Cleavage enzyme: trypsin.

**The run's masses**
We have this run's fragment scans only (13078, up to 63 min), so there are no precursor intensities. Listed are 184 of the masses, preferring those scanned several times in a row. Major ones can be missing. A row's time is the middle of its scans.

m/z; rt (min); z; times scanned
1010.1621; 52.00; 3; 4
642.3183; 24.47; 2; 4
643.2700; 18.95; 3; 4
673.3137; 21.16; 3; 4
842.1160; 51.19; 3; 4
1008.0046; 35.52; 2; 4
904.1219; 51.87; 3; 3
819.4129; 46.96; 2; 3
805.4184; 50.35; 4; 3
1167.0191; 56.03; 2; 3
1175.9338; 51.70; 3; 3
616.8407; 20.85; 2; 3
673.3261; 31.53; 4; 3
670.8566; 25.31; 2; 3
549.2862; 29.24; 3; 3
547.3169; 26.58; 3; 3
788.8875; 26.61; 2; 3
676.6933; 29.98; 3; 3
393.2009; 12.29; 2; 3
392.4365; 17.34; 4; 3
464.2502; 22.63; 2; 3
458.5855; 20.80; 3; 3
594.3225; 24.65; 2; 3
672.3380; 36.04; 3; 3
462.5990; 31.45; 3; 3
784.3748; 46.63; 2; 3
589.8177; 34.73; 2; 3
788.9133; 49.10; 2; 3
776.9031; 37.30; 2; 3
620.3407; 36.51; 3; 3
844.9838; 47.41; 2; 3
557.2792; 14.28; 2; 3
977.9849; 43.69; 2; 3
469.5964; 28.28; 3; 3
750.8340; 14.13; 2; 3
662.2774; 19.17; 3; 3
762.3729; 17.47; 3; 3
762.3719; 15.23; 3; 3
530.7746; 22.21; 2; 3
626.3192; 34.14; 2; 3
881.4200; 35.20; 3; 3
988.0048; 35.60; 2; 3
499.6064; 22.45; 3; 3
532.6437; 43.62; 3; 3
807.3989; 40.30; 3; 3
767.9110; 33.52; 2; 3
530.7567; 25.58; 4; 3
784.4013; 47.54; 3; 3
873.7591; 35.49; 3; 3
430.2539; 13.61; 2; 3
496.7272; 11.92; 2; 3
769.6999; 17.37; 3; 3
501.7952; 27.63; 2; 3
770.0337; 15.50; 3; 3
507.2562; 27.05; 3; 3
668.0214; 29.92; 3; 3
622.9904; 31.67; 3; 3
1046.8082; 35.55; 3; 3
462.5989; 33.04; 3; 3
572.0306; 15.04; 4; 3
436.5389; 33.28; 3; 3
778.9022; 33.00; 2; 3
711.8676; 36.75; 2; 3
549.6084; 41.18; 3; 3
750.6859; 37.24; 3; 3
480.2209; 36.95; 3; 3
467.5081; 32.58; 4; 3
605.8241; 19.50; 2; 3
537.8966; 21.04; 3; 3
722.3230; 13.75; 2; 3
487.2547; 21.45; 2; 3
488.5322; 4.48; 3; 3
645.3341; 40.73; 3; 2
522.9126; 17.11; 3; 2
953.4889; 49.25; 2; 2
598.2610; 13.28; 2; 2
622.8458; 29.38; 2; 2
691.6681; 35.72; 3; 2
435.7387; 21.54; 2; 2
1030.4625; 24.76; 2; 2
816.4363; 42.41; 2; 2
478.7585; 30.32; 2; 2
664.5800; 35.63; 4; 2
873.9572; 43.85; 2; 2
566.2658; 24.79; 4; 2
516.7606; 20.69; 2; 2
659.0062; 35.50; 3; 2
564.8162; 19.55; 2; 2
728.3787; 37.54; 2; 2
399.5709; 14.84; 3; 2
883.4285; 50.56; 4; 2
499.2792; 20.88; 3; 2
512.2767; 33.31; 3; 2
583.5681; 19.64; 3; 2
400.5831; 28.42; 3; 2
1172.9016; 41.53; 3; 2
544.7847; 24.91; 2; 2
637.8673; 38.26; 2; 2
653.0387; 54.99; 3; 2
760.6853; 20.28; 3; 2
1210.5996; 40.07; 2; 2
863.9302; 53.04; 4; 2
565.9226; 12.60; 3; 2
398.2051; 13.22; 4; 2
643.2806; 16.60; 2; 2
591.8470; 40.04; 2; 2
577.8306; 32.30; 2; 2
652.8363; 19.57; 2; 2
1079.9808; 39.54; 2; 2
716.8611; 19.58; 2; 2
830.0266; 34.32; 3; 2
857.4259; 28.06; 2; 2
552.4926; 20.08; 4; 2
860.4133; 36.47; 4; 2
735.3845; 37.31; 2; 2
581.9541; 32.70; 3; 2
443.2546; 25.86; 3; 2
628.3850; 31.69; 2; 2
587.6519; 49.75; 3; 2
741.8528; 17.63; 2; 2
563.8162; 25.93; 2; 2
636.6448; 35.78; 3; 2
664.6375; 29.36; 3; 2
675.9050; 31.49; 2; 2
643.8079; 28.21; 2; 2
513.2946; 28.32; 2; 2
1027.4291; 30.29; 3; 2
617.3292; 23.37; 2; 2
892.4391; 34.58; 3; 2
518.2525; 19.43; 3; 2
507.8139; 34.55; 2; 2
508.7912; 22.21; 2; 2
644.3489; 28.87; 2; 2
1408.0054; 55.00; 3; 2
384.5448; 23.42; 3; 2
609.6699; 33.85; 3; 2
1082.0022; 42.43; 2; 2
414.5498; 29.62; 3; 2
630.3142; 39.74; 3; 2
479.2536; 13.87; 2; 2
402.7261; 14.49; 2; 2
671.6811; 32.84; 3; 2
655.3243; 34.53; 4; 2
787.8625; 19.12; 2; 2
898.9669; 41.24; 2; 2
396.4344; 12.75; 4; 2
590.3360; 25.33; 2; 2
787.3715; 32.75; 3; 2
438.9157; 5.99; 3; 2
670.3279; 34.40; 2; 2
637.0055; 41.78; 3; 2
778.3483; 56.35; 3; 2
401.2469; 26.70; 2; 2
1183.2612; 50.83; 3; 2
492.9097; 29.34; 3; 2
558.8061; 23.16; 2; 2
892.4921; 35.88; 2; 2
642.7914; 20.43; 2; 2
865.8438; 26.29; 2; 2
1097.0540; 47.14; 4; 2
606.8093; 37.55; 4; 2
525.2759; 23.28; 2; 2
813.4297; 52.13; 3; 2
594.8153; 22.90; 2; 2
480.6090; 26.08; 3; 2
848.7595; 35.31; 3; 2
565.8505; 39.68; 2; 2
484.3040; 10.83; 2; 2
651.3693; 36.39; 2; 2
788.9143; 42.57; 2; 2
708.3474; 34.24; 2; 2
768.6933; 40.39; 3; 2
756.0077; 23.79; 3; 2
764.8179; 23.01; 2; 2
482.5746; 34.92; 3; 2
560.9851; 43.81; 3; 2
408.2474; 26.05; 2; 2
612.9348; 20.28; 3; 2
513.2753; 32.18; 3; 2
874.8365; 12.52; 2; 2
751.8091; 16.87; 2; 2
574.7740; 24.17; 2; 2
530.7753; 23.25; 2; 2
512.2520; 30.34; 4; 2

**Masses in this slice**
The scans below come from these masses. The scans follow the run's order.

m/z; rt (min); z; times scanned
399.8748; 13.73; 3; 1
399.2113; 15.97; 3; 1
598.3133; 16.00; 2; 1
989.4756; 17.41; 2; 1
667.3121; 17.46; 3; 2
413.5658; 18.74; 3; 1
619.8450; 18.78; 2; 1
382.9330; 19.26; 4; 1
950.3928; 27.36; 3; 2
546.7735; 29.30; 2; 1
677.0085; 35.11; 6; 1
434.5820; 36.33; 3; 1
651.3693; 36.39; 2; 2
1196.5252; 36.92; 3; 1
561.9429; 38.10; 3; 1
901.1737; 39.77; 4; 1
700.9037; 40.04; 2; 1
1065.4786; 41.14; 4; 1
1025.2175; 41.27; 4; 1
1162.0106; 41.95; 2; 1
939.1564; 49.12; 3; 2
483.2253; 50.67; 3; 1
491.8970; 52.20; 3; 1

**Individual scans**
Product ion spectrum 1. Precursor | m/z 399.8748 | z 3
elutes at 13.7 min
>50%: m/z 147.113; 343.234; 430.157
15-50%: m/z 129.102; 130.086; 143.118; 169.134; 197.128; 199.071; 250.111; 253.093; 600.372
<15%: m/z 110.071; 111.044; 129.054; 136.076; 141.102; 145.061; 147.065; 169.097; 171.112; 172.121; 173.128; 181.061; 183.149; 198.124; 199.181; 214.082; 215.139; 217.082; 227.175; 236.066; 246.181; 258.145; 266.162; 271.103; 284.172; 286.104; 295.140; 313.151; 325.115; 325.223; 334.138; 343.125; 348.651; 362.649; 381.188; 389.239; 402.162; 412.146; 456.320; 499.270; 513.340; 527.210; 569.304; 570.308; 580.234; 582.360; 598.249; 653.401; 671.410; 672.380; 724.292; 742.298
Possible identities: none found

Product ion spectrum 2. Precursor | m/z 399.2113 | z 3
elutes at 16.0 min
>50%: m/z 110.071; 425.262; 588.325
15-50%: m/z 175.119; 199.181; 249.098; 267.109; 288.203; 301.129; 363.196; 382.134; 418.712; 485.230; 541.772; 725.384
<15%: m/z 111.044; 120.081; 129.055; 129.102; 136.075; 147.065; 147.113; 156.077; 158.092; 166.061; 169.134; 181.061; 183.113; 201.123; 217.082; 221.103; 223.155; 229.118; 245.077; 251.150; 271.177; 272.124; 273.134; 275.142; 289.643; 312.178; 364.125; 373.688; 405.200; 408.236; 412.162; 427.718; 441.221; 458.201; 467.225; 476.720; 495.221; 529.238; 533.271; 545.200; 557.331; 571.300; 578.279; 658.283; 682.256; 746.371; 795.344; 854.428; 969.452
Possible identities: {"ILDEHYHIR": "high"}
Fragment ions:
m/z 110.071: Imm-H
m/z 136.075: Imm-Y
m/z 158.092: y1-NH3
m/z 175.119: y1
m/z 199.181: a2
m/z 201.123: internal LD-CO
m/z 217.082: internal DE-CO
m/z 223.155: internal HI-CO
m/z 229.118: internal LD
m/z 245.077: internal DE
m/z 249.098: internal EH-H2O
m/z 251.150: internal HI
m/z 267.109: internal EH
m/z 271.177: y2-NH3
m/z 273.134: internal HY-CO
m/z 288.203: y2
m/z 301.129: internal HY
m/z 363.196: y5 2+
m/z 364.125: internal DEH-H2O
m/z 382.134: internal DEH
m/z 408.236: y3-NH3
m/z 418.712: y6-H2O 2+
m/z 425.262: y3
m/z 427.718: y6 2+
m/z 476.720: y7-NH3 2+
m/z 485.230: y7 2+
m/z 495.221: internal LDEH
m/z 541.772: y8 2+
m/z 545.200: internal DEHY
m/z 571.300: y4-NH3
m/z 588.325: y4
m/z 725.384: y5
m/z 854.428: y6
m/z 969.452: y7

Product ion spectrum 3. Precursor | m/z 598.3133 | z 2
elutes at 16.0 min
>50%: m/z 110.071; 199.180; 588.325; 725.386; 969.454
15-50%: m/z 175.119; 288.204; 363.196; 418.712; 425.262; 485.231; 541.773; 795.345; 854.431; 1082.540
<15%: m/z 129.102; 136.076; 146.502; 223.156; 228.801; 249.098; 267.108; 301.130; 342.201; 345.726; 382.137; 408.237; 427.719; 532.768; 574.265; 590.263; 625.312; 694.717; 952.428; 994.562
The same neutral mass as scan 2, in a different charge state and at about the same time. Shared peaks include scan 2's y4, y5, y5 2+, y6, y6 2+, y7, y7 2+ and y8 2+.
Possible identities: {"ILDEHYHIR": "high"}
Fragment ions:
m/z 110.071: Imm-H
m/z 136.076: Imm-Y
m/z 175.119: y1
m/z 199.180: a2
m/z 249.098: internal EH-H2O
m/z 267.108: internal EH
m/z 288.204: y2
m/z 301.130: internal HY
m/z 342.201: b3
m/z 363.196: y5 2+
m/z 382.137: internal DEH
m/z 408.237: y3-NH3
m/z 418.712: y6-H2O 2+
m/z 425.262: y3
m/z 427.719: y6 2+
m/z 485.231: y7 2+
m/z 532.768: y8-H2O 2+
m/z 541.773: y8 2+
m/z 588.325: y4
m/z 725.386: y5
m/z 854.431: y6
m/z 952.428: y7-NH3
m/z 969.454: y7
m/z 1082.540: y8

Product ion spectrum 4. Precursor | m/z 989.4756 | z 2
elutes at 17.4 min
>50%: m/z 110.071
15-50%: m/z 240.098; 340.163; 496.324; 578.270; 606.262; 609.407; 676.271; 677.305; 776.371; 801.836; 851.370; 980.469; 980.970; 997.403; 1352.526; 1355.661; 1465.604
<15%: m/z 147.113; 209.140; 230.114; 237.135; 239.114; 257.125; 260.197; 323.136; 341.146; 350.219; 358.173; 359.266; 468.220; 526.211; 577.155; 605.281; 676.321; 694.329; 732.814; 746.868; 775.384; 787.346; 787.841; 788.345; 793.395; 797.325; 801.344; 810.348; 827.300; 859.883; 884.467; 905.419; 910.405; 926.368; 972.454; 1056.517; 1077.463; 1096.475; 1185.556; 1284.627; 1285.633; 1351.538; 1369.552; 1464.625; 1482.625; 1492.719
Possible identities: {"QQTQHAVEGDC(+57.02)DIHVLK": "high"}
Fragment ions:
m/z 110.071: Imm-H
m/z 147.113: y1
m/z 209.140: internal HV-CO
m/z 230.114: internal QT
m/z 237.135: internal HV
m/z 239.114: b2-H2O
m/z 240.098: b2-NH3
m/z 257.125: b2
m/z 260.197: y2
m/z 340.163: b3-H2O
m/z 341.146: b3-NH3
m/z 350.219: internal IHV
m/z 358.173: b3
m/z 359.266: y3
m/z 468.220: b4-H2O
m/z 496.324: y4
m/z 526.211: internal C(+57.02)DIH
m/z 605.281: b5-H2O
m/z 606.262: b5-NH3
m/z 609.407: y5
m/z 676.271: b12-H2O 2+
m/z 676.321: b6-H2O
m/z 677.305: b6-NH3
m/z 694.329: b6
m/z 732.814: b13-H2O 2+
m/z 746.868: y13 2+
m/z 775.384: b7-H2O
m/z 776.371: b7-NH3
m/z 793.395: b7
m/z 801.344: b14-H2O 2+
m/z 801.836: b14-NH3 2+
m/z 810.348: b14 2+
m/z 851.370: b15-NH3 2+
m/z 859.883: b15 2+
m/z 884.467: y7
m/z 905.419: b8-NH3
m/z 980.469: prec-H2O 2+
m/z 980.970: prec-NH3 2+
m/z 1056.517: y9
m/z 1077.463: b10-NH3
m/z 1185.556: y10
m/z 1284.627: y11
m/z 1285.633: y11 13C
m/z 1351.538: b12-H2O
m/z 1352.526: b12-NH3
m/z 1355.661: y12
m/z 1369.552: b12
m/z 1464.625: b13-H2O
m/z 1465.604: b13-NH3
m/z 1482.625: b13
m/z 1492.719: y13

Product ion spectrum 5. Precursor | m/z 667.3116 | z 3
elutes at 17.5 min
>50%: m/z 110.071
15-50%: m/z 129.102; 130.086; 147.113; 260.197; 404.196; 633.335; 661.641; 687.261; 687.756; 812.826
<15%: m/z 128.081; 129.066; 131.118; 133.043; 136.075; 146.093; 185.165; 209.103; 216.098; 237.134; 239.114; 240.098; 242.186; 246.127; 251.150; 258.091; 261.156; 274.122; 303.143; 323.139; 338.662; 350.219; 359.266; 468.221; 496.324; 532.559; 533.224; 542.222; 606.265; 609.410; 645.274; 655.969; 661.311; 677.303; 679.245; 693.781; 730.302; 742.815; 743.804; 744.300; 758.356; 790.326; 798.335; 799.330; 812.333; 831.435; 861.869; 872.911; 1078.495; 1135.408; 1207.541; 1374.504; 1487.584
Possible identities: {"QQTQHAVEGDC(+57.02)DIHVLK plus a sodium ion in place of a proton (+21.982 Da), site not determined": "low"}
Fragment ions:
m/z 110.071: Imm-H
m/z 129.102: y1-H2O
m/z 130.086: y1-NH3
m/z 133.043: Imm-C(cam)
m/z 147.113: y1
m/z 209.103: internal HA
m/z 237.134: internal HV
m/z 239.114: b2-H2O
m/z 240.098: b2-NH3
m/z 242.186: y2-H2O
m/z 251.150: internal IH
m/z 260.197: y2
m/z 303.143: b5-H2O 2+
m/z 338.662: b6-H2O 2+
m/z 350.219: internal IHV
m/z 359.266: y3
m/z 468.221: b4-H2O
m/z 496.324: y4
m/z 606.265: b5-NH3
m/z 609.410: y5
m/z 661.311: prec-H2O 3+
m/z 661.641: prec-NH3 3+
m/z 677.303: b6-NH3
m/z 687.261: b12-H2O 2+
m/z 687.756: b12-NH3 2+
m/z 743.804: b13-H2O 2+
m/z 744.300: b13-NH3 2+
m/z 812.333: b14-H2O 2+
m/z 812.826: b14-NH3 2+
m/z 861.869: b15-H2O 2+
m/z 1078.495: y9
m/z 1207.541: y10
m/z 1374.504: b12-NH3
m/z 1487.584: b13-NH3

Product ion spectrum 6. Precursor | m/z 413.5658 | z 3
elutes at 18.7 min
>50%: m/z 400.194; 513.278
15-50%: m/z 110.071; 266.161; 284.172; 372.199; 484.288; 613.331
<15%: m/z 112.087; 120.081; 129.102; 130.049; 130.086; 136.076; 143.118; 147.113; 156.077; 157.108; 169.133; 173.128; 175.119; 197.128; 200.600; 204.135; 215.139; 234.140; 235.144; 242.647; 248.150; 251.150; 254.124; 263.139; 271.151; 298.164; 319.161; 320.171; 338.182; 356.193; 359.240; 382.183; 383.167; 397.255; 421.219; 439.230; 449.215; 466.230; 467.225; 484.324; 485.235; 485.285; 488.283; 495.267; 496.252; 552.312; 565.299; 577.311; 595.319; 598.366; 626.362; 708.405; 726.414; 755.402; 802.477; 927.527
Possible identities: {"RNELLESLHK": "high"}
Fragment ions:
m/z 110.071: Imm-H
m/z 112.087: Imm-R-NH3
m/z 129.102: y1-H2O
m/z 130.086: y1-NH3
m/z 147.113: y1
m/z 200.600: b3 2+
m/z 242.647: y4 2+
m/z 251.150: internal LH
m/z 254.124: b2-NH3
m/z 266.161: y2-H2O
m/z 271.151: b2
m/z 284.172: y2
m/z 298.164: y5-H2O 2+
m/z 320.171: internal SLH-H2O
m/z 338.182: internal SLH
m/z 372.199: a3
m/z 382.183: b3-H2O
m/z 383.167: b3-NH3
m/z 397.255: y3
m/z 400.194: b3
m/z 467.225: internal ESLH
m/z 484.288: y4
m/z 485.285: a4
m/z 495.267: b4-H2O
m/z 496.252: b4-NH3
m/z 513.278: b4
m/z 595.319: y5-H2O
m/z 598.366: a5
m/z 613.331: y5
m/z 626.362: b5
m/z 708.405: y6-H2O
m/z 726.414: y6
m/z 755.402: b6

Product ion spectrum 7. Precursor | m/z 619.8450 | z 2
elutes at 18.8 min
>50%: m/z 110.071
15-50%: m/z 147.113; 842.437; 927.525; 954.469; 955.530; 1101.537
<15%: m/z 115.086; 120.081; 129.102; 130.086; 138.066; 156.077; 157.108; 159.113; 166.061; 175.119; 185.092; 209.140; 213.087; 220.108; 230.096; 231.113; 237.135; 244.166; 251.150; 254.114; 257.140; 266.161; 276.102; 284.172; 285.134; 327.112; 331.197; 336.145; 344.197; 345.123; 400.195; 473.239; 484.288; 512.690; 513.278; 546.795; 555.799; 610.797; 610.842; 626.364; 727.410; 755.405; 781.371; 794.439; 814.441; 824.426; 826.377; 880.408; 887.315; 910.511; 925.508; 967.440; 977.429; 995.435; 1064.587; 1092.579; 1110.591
Same neutral mass as scan 6, in a different charge state and at about the same time. Shared peaks include that scan's b3, b4, b5, b6, y1, y2 and y4.
Possible identities: {"RNELLESLHK": "high"}
Fragment ions:
m/z 110.071: Imm-H
m/z 129.102: y1-H2O
m/z 130.086: y1-NH3
m/z 147.113: y1
m/z 251.150: internal LH
m/z 266.161: y2-H2O
m/z 284.172: y2
m/z 400.195: b3
m/z 484.288: y4
m/z 513.278: b4
m/z 546.795: b9 2+
m/z 610.842: prec-H2O 2+
m/z 626.364: b5
m/z 727.410: a6
m/z 755.405: b6
m/z 814.441: a7
m/z 824.426: b7-H2O
m/z 842.437: b7
m/z 927.525: a8
m/z 955.530: b8
m/z 1064.587: a9
m/z 1092.579: b9

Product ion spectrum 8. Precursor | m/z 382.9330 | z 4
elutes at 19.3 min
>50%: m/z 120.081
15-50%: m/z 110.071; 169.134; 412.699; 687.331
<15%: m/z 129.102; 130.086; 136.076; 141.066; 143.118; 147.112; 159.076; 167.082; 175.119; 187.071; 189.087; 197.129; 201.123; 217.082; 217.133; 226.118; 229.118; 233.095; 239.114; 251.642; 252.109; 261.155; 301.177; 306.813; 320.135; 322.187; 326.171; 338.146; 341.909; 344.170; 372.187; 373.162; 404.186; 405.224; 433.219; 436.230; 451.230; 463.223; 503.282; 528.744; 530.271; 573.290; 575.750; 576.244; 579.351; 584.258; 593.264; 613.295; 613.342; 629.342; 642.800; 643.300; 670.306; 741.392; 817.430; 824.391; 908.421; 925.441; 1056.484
Possible identities: {"FPVEMTHNHNFR": "high"}
Fragment ions:
m/z 110.071: Imm-H
m/z 120.081: Imm-F
m/z 169.134: internal PV-CO
m/z 175.119: y1
m/z 197.129: internal PV
m/z 201.123: internal VE-CO
m/z 217.133: a2
m/z 229.118: internal VE
m/z 233.095: internal MT
m/z 239.114: internal TH
m/z 252.109: internal HN
m/z 322.187: y2
m/z 326.171: internal PVE
m/z 344.170: y5 2+
m/z 404.186: y6-NH3 2+
m/z 412.699: y6 2+
m/z 436.230: y3
m/z 463.223: y7 2+
m/z 528.744: y8 2+
m/z 573.290: y4
m/z 584.258: y9-H2O 2+
m/z 593.264: y9 2+
m/z 642.800: y10 2+
m/z 643.300: y10 2+ 13C
m/z 670.306: y5-NH3
m/z 687.331: y5
m/z 824.391: y6
m/z 908.421: y7-NH3
m/z 925.441: y7
m/z 1056.484: y8

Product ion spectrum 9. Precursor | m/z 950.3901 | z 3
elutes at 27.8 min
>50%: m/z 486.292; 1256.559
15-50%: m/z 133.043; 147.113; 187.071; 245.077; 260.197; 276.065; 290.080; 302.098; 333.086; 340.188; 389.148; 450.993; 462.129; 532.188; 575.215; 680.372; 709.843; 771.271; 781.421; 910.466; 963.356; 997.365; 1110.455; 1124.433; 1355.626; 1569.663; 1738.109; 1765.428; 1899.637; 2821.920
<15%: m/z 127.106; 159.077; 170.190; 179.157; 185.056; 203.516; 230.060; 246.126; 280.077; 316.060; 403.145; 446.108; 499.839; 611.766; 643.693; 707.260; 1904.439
Possible identities: {"C(+57.02)N(+0.98)GELDC(+57.02)ITGEDEVGC(+57.02)EETGHPEIK": "high"}
Fragment ions:
m/z 133.043: a1
m/z 147.113: y1
m/z 159.077: internal TG
m/z 187.071: internal GE
m/z 245.077: internal ED
m/z 260.197: y2
m/z 276.065: b2
m/z 290.080: internal C(+57.02)E
m/z 302.098: internal N(+0.98)GE
m/z 316.060: b3-NH3
m/z 333.086: b3
m/z 340.188: internal PEI
m/z 389.148: internal LDC(+57.02)
m/z 403.145: internal TGED
m/z 462.129: b4
m/z 486.292: y4
m/z 575.215: b5
m/z 680.372: y6
m/z 781.421: y7
m/z 910.466: y8
m/z 963.356: b8
m/z 1256.559: y11
m/z 1355.626: y12

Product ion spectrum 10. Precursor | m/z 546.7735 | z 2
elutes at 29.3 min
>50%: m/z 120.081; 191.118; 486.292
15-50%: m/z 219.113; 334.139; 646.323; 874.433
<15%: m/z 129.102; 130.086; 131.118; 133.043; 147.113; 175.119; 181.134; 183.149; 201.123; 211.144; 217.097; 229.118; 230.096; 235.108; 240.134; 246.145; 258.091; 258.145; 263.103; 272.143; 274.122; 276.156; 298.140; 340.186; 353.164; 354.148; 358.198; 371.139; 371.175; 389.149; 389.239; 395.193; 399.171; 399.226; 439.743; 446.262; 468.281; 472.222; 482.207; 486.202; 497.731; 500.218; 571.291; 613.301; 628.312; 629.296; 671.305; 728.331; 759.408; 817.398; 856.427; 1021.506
Possible identities: {"AFDIC(+57.02)PLEK": "high"}
Fragment ions:
m/z 120.081: Imm-F
m/z 129.102: y1-H2O
m/z 130.086: y1-NH3
m/z 133.043: Imm-C(cam)
m/z 147.113: y1
m/z 183.149: internal PL-CO
m/z 191.118: a2
m/z 201.123: internal DI-CO
m/z 211.144: internal PL
m/z 219.113: b2
m/z 229.118: internal DI
m/z 230.096: internal C(+57.02)P-CO
m/z 235.108: internal FD-CO
m/z 258.091: internal C(+57.02)P
m/z 258.145: y2-H2O
m/z 263.103: internal FD
m/z 274.122: internal IC(+57.02)
m/z 276.156: y2
m/z 334.139: b3
m/z 340.186: internal PLE
m/z 371.175: internal IC(+57.02)P
m/z 389.149: internal DIC(+57.02)
m/z 389.239: y3
m/z 468.281: y4-H2O
m/z 486.202: internal DIC(+57.02)P
m/z 486.292: y4
m/z 500.218: internal C(+57.02)PLE
m/z 628.312: y5-H2O
m/z 629.296: y5-NH3
m/z 646.323: y5
m/z 759.408: y6
m/z 817.398: b7
m/z 856.427: y7-H2O
m/z 874.433: y7
m/z 1021.506: y8

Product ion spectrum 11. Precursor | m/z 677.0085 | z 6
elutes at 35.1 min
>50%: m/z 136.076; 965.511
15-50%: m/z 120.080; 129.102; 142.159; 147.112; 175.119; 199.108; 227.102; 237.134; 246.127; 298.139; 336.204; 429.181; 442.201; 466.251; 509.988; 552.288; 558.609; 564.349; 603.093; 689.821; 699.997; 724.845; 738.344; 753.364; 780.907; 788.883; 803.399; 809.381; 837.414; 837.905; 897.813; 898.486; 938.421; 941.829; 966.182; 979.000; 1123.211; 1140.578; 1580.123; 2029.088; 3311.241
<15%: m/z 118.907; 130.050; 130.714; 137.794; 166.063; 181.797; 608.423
Possible identities: {"VHVSEEGAEPEAMLEVLGPKPALPAGTEDTAKEDAANRK": "fairly high"}
Fragment ions:
m/z 129.102: y1-H2O
m/z 147.112: y1
m/z 237.134: b2
m/z 298.139: internal AEP
m/z 336.204: b3
m/z 429.181: internal PEAM
m/z 466.251: y8 2+
m/z 558.609: y16 3+
m/z 724.845: y13 2+
m/z 738.344: b7
m/z 753.364: y14 2+
m/z 788.883: y15 2+
m/z 803.399: y7
m/z 809.381: b8
m/z 837.414: y16 2+
m/z 897.813: y26 3+
m/z 938.421: b9

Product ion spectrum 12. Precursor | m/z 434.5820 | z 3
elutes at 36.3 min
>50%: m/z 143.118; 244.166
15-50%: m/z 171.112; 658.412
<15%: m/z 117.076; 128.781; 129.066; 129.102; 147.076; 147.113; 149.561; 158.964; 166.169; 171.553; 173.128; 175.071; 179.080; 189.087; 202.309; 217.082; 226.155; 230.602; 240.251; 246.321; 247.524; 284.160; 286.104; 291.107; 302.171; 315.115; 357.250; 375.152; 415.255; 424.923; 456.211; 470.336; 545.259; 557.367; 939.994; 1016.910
Possible identities: {"GLSSEAVTSLLPK": "high"}
Fragment ions:
m/z 129.102: y1-H2O
m/z 143.118: a2
m/z 147.076: internal SS-CO
m/z 147.113: y1
m/z 171.112: b2
m/z 175.071: internal SS
m/z 189.087: internal TS
m/z 217.082: internal SE
m/z 226.155: y2-H2O
m/z 244.166: y2
m/z 284.160: internal TSL-H2O
m/z 302.171: internal TSL
m/z 357.250: y3
m/z 375.152: internal SSEA
m/z 415.255: internal TSLL
m/z 456.211: b5-H2O
m/z 470.336: y4
m/z 545.259: b6
m/z 557.367: y5
m/z 658.412: y6

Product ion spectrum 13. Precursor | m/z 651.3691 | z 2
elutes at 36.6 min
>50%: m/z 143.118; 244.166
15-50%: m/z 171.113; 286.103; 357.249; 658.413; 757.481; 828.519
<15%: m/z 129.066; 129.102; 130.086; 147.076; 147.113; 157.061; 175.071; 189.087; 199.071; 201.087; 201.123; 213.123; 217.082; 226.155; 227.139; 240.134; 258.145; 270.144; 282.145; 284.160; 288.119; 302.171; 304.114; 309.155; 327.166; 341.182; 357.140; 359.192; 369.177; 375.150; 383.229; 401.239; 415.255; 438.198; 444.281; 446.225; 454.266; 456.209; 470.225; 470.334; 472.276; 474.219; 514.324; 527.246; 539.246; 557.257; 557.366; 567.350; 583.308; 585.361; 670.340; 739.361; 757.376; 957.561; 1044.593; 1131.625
The same neutral mass as scan 12, at another charge and at about the same time. Recurring here: scan 12's b2, y1, y2, y3, y4, y5 and y6.
Possible identities: {"GLSSEAVTSLLPK": "high"}
Fragment ions:
m/z 129.102: y1-H2O
m/z 130.086: y1-NH3
m/z 143.118: a2
m/z 147.076: internal SS-CO
m/z 147.113: y1
m/z 157.061: internal SS-H2O
m/z 171.113: b2
m/z 175.071: internal SS
m/z 189.087: internal TS
m/z 199.071: internal SE-H2O
m/z 201.087: internal EA
m/z 201.123: internal LS
m/z 217.082: internal SE
m/z 226.155: y2-H2O
m/z 227.139: y2-NH3
m/z 240.134: b3-H2O
m/z 244.166: y2
m/z 258.145: b3
m/z 284.160: internal TSL-H2O
m/z 286.103: internal SSE-H2O
m/z 288.119: internal SEA
m/z 302.171: internal TSL
m/z 304.114: internal SSE
m/z 327.166: b4-H2O
m/z 357.249: y3
m/z 359.192: internal AVTS
m/z 375.150: internal SSEA
m/z 401.239: internal VTSL
m/z 415.255: internal TSLL
m/z 446.225: a5
m/z 456.209: b5-H2O
m/z 470.334: y4
m/z 474.219: b5
m/z 527.246: b6-H2O
m/z 557.366: y5
m/z 658.413: y6
m/z 757.481: y7
m/z 828.519: y8
m/z 957.561: y9
m/z 1044.593: y10
m/z 1131.625: y11

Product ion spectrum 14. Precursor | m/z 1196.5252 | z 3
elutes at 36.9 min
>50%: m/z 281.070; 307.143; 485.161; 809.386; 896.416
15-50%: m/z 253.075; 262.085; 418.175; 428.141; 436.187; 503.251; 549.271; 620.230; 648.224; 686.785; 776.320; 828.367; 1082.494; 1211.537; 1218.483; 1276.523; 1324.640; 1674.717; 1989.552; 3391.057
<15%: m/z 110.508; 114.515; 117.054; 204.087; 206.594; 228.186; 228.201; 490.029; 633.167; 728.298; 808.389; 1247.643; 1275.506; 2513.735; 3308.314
Possible identities: {"C(+39.99)HFGYKPETDGPTTVTC(+57.02)QSNLEWSPYIEC(+57.02)K": "medium"}
Fragment ions:
m/z 253.075: a2
m/z 262.085: internal TC(+57.02)
m/z 281.070: b2
m/z 307.143: y2
m/z 418.175: y3-H2O
m/z 428.141: b3
m/z 436.187: y3
m/z 485.161: b4
m/z 503.251: internal PYIE
m/z 549.271: y4
m/z 620.230: a5
m/z 648.224: b5
m/z 686.785: b12 2+
m/z 728.298: b13-H2O 2+
m/z 776.320: b6
m/z 809.386: y6
m/z 828.367: b15-H2O 2+
m/z 896.416: y7
m/z 1082.494: y8
m/z 1211.537: y9
m/z 1218.483: b10
m/z 1275.506: b11

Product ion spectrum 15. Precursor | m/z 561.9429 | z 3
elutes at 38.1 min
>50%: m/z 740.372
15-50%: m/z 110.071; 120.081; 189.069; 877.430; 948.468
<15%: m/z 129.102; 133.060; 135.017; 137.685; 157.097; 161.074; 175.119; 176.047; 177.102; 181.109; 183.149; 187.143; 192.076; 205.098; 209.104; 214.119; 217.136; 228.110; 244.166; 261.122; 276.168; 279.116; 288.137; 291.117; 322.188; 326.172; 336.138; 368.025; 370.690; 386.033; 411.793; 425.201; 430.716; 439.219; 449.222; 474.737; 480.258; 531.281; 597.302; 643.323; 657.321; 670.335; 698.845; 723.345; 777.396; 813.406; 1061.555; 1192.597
Possible identities: {"MGVGFMLAHPYGFTR": "high"}
Fragment ions:
m/z 110.071: Imm-H
m/z 120.081: Imm-F
m/z 129.102: internal GV-CO
m/z 157.097: internal GV
m/z 161.074: a2
m/z 175.119: y1
m/z 177.102: internal GF-CO
m/z 181.109: internal AH-CO
m/z 189.069: b2
m/z 205.098: internal GF
m/z 209.104: internal AH
m/z 214.119: internal GVG
m/z 261.122: internal PY
m/z 276.168: y2
m/z 279.116: internal FM
m/z 288.137: b3
m/z 322.188: internal LAH
m/z 336.138: internal GFM
m/z 370.690: y6 2+
m/z 439.219: y7 2+
m/z 449.222: internal GFML
m/z 474.737: y8 2+
m/z 480.258: y4
m/z 531.281: y9 2+
m/z 643.323: y5
m/z 670.335: y11 2+
m/z 698.845: y12 2+
m/z 723.345: y6-NH3
m/z 740.372: y6
m/z 877.430: y7
m/z 948.468: y8
m/z 1061.555: y9
m/z 1192.597: y10

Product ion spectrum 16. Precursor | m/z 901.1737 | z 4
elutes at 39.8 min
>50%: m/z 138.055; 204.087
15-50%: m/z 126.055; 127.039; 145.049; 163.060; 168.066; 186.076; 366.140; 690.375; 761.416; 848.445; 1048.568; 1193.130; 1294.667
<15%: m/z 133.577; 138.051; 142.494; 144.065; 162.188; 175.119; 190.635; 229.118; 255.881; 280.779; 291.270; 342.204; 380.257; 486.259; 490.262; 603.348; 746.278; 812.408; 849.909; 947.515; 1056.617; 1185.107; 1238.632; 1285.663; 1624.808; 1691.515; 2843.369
Possible identities: {"GC(+57.02)LLLSHLN(+1216.42)ETVTVSASLESVR": "fairly high"}
Fragment ions:
m/z 138.055: HexNAc fragment
m/z 144.065: HexNAc fragment
m/z 168.066: HexNAc-2H2O
m/z 175.119: y1
m/z 186.076: HexNAc-H2O
m/z 204.087: HexNAc
m/z 366.140: HexHexNAc
m/z 490.262: y4
m/z 603.348: y5
m/z 690.375: y6
m/z 761.416: y7
m/z 848.445: y8
m/z 947.515: y9
m/z 1048.568: y10
m/z 1193.130: Y0 2+
m/z 1238.632: b11
m/z 1294.667: Y1 2+
m/z 1624.808: b15

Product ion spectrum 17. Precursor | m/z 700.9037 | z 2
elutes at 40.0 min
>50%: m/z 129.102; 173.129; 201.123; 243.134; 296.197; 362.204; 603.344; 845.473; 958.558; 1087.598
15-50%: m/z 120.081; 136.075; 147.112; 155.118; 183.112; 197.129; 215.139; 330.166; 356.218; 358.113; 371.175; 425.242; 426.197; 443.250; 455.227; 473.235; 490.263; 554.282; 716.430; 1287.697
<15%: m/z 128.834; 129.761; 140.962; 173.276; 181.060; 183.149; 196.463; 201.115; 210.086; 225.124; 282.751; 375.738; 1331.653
Possible identities: {"LSLEIEILQTNK": "high"}
Fragment ions:
m/z 129.102: y1-H2O
m/z 147.112: y1
m/z 173.129: a2
m/z 183.112: b2-H2O
m/z 201.123: b2
m/z 215.139: internal LE-CO
m/z 225.124: internal LE-H2O
m/z 243.134: internal LE
m/z 296.197: b3-H2O
m/z 330.166: internal SLE
m/z 356.218: internal LEI
m/z 362.204: y3
m/z 425.242: b4-H2O
m/z 443.250: b4
m/z 473.235: y4-NH3
m/z 490.263: y4
m/z 603.344: y5
m/z 716.430: y6
m/z 845.473: y7
m/z 958.558: y8
m/z 1087.598: y9

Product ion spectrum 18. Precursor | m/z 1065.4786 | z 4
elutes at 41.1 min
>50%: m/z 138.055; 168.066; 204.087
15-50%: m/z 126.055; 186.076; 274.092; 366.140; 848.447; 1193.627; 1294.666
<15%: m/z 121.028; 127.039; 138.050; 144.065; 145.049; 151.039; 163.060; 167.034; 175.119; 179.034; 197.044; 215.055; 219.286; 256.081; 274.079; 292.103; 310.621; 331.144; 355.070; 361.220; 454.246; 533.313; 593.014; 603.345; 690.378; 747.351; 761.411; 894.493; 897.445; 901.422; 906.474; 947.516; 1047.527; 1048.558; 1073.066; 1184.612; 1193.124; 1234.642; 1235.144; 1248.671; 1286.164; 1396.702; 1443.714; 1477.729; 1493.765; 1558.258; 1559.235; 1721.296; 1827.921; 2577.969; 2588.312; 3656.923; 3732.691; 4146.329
Possible identities: {"GC(+57.02)LLLSHLN(+1872.65)ETVTVSASLESVR at M+1": "fairly high"}
Fragment ions:
m/z 138.055: HexNAc fragment
m/z 144.065: HexNAc fragment
m/z 168.066: HexNAc-2H2O
m/z 175.119: y1
m/z 186.076: HexNAc-H2O
m/z 204.087: HexNAc
m/z 274.092: NeuAc-H2O
m/z 292.103: NeuAc
m/z 331.144: b3
m/z 361.220: y3
m/z 366.140: HexHexNAc
m/z 603.345: y5
m/z 690.378: y6
m/z 761.411: y7
m/z 848.447: y8
m/z 894.493: b8
m/z 947.516: y9
m/z 1047.527: b20-H2O 2+
m/z 1048.558: y10
m/z 1193.124: Y0 2+
m/z 1193.627: Y0 2+ 13C
m/z 1248.671: y12
m/z 1294.666: Y1 2+
m/z 1558.258: Y4 2+
m/z 2588.312: Y1

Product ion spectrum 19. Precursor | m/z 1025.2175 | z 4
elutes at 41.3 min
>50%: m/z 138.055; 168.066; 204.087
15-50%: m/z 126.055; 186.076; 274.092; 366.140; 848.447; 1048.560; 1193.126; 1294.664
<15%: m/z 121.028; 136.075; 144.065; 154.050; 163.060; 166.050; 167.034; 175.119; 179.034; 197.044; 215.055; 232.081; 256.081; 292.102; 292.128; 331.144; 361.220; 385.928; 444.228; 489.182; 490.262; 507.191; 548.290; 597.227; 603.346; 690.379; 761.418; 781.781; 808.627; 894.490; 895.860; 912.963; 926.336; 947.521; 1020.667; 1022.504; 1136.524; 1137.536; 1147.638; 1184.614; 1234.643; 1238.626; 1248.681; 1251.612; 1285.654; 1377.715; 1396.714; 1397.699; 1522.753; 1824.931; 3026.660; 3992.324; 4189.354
Possible identities: {"GC(+57.02)LLLSHLN(+1710.60)ETVTVSASLESVR at M+2": "fairly high"}
Fragment ions:
m/z 138.055: HexNAc fragment
m/z 144.065: HexNAc fragment
m/z 168.066: HexNAc-2H2O
m/z 175.119: y1
m/z 186.076: HexNAc-H2O
m/z 204.087: HexNAc
m/z 274.092: NeuAc-H2O
m/z 292.102: NeuAc
m/z 331.144: b3
m/z 361.220: y3
m/z 366.140: HexHexNAc
m/z 444.228: b4
m/z 490.262: y4
m/z 603.346: y5
m/z 690.379: y6
m/z 761.418: y7
m/z 848.447: y8
m/z 894.490: b8
m/z 947.521: y9
m/z 1048.560: y10
m/z 1147.638: y11
m/z 1193.126: Y0 2+
m/z 1238.626: b11
m/z 1248.681: y12
m/z 1294.664: Y1 2+
m/z 1377.715: y13

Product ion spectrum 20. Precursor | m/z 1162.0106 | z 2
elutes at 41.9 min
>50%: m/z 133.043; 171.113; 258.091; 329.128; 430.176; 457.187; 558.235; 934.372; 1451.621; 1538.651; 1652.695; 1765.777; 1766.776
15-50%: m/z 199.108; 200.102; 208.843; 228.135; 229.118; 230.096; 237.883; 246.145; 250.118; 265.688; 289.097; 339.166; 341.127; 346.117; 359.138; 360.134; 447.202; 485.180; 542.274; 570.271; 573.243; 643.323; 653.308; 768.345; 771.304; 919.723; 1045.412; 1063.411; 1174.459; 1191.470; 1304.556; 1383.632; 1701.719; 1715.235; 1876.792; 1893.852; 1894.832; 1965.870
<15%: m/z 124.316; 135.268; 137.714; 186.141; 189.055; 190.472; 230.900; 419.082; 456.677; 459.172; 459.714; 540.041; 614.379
Possible identities: unknown

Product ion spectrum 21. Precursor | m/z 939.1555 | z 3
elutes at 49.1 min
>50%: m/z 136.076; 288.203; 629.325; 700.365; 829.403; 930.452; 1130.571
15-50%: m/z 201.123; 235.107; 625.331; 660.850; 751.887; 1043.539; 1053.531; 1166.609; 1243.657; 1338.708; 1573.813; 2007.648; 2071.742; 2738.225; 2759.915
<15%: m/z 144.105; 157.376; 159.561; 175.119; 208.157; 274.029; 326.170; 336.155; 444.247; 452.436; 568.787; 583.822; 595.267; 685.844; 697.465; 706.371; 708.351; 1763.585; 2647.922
Possible identities: {"ATSGLLGSHASAITAYALSLTEAPEDLR": "fairly high"}
Fragment ions:
m/z 136.076: Imm-Y
m/z 175.119: y1
m/z 201.123: internal LS
m/z 235.107: internal AY
m/z 288.203: y2
m/z 336.155: internal TAY
m/z 625.331: b14-H2O 2+
m/z 629.325: y5
m/z 660.850: b15-H2O 2+
m/z 700.365: y6
m/z 829.403: y7
m/z 930.452: y8
m/z 1043.539: y9
m/z 1053.531: b12
m/z 1130.571: y10
m/z 1166.609: b13
m/z 1243.657: y11
m/z 1338.708: b15

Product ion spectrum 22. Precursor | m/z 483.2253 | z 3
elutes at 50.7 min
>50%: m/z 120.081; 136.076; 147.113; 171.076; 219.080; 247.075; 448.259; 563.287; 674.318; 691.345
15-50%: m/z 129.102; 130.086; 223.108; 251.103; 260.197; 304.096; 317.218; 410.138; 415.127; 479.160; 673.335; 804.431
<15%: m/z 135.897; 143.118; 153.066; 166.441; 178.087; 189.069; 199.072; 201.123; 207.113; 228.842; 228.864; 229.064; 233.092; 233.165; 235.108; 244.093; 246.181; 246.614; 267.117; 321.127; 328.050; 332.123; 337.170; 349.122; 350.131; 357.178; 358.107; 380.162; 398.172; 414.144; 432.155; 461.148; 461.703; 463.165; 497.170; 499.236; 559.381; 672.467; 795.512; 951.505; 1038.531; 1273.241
Possible identities: {"DMYSFLQDMGLK": "high"}
Fragment ions:
m/z 120.081: Imm-F
m/z 129.102: y1-H2O
m/z 130.086: y1-NH3
m/z 136.076: Imm-Y
m/z 147.113: y1
m/z 189.069: internal MG
m/z 207.113: internal SF-CO
m/z 219.080: a2
m/z 223.108: internal YS-CO
m/z 229.064: b2-H2O
m/z 233.092: internal YS-H2O
m/z 235.108: internal SF
m/z 244.093: internal QD
m/z 247.075: b2
m/z 251.103: internal YS
m/z 260.197: y2
m/z 304.096: internal DMG
m/z 317.218: y3
m/z 337.170: y6-H2O 2+
m/z 357.178: internal LQD
m/z 380.162: internal YSF-H2O
m/z 398.172: internal YSF
m/z 410.138: b3
m/z 432.155: internal QDMG
m/z 448.259: y4
m/z 479.160: b4-H2O
m/z 497.170: b4
m/z 563.287: y5
m/z 673.335: y6-H2O
m/z 674.318: y6-NH3
m/z 691.345: y6
m/z 804.431: y7
m/z 951.505: y8
m/z 1038.531: y9

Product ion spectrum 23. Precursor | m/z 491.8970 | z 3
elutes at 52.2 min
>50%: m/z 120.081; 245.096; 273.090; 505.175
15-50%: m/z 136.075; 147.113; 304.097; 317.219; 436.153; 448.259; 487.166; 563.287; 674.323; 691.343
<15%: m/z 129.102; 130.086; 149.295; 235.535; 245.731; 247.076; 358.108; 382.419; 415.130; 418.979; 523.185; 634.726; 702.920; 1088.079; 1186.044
Against scan 22, this peptide measures about 26.02 Da heavier. The peaks in common include that scan's y1, y3, y4, y5 and y6. Shifted by that mass: that scan's b2 to 273.090, b3 to 436.153, b4 to 523.185.
Possible identities: {"(+26.02)-DMYSFLQDMGLK": "fairly high"}
Fragment ions:
m/z 120.081: Imm-F
m/z 129.102: y1-H2O
m/z 130.086: y1-NH3
m/z 136.075: Imm-Y
m/z 147.113: y1
m/z 245.096: a2
m/z 247.076: internal DM
m/z 273.090: b2
m/z 304.097: internal DMG
m/z 317.219: y3
m/z 436.153: b3
m/z 448.259: y4
m/z 505.175: b4-H2O
m/z 523.185: b4
m/z 563.287: y5
m/z 674.323: y6-NH3
m/z 691.343: y6

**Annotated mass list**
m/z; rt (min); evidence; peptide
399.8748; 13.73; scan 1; unlabelled
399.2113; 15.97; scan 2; ILDEHYHIR
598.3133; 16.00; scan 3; ILDEHYHIR
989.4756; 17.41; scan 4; QQTQHAVEGDC(+57.02)DIHVLK
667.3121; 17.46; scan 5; QQTQHAVEGDC(+57.02)DIHVLK and a sodium ion in place of a proton (+21.982 Da), position not fixed by the fragments (only a guess)
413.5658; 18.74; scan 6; RNELLESLHK
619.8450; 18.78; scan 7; RNELLESLHK
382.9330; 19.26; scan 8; FPVEMTHNHNFR
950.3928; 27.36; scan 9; C(+57.02)N(+0.98)GELDC(+57.02)ITGEDEVGC(+57.02)EETGHPEIK
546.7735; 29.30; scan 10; AFDIC(+57.02)PLEK
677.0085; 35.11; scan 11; VHVSEEGAEPEAMLEVLGPKPALPAGTEDTAKEDAANRK
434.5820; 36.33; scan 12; GLSSEAVTSLLPK
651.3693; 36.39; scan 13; GLSSEAVTSLLPK
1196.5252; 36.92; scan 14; C(+39.99)HFGYKPETDGPTTVTC(+57.02)QSNLEWSPYIEC(+57.02)K (uncertain)
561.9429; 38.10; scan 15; MGVGFMLAHPYGFTR
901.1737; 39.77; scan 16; GC(+57.02)LLLSHLN(+1216.42)ETVTVSASLESVR
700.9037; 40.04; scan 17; LSLEIEILQTNK
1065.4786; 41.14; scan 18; GC(+57.02)LLLSHLN(+1872.65)ETVTVSASLESVR at M+1
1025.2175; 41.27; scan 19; GC(+57.02)LLLSHLN(+1710.60)ETVTVSASLESVR at M+2
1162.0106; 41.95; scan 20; unlabelled
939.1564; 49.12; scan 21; ATSGLLGSHASAITAYALSLTEAPEDLR
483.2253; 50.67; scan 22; DMYSFLQDMGLK
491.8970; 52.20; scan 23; (+26.02)-DMYSFLQDMGLK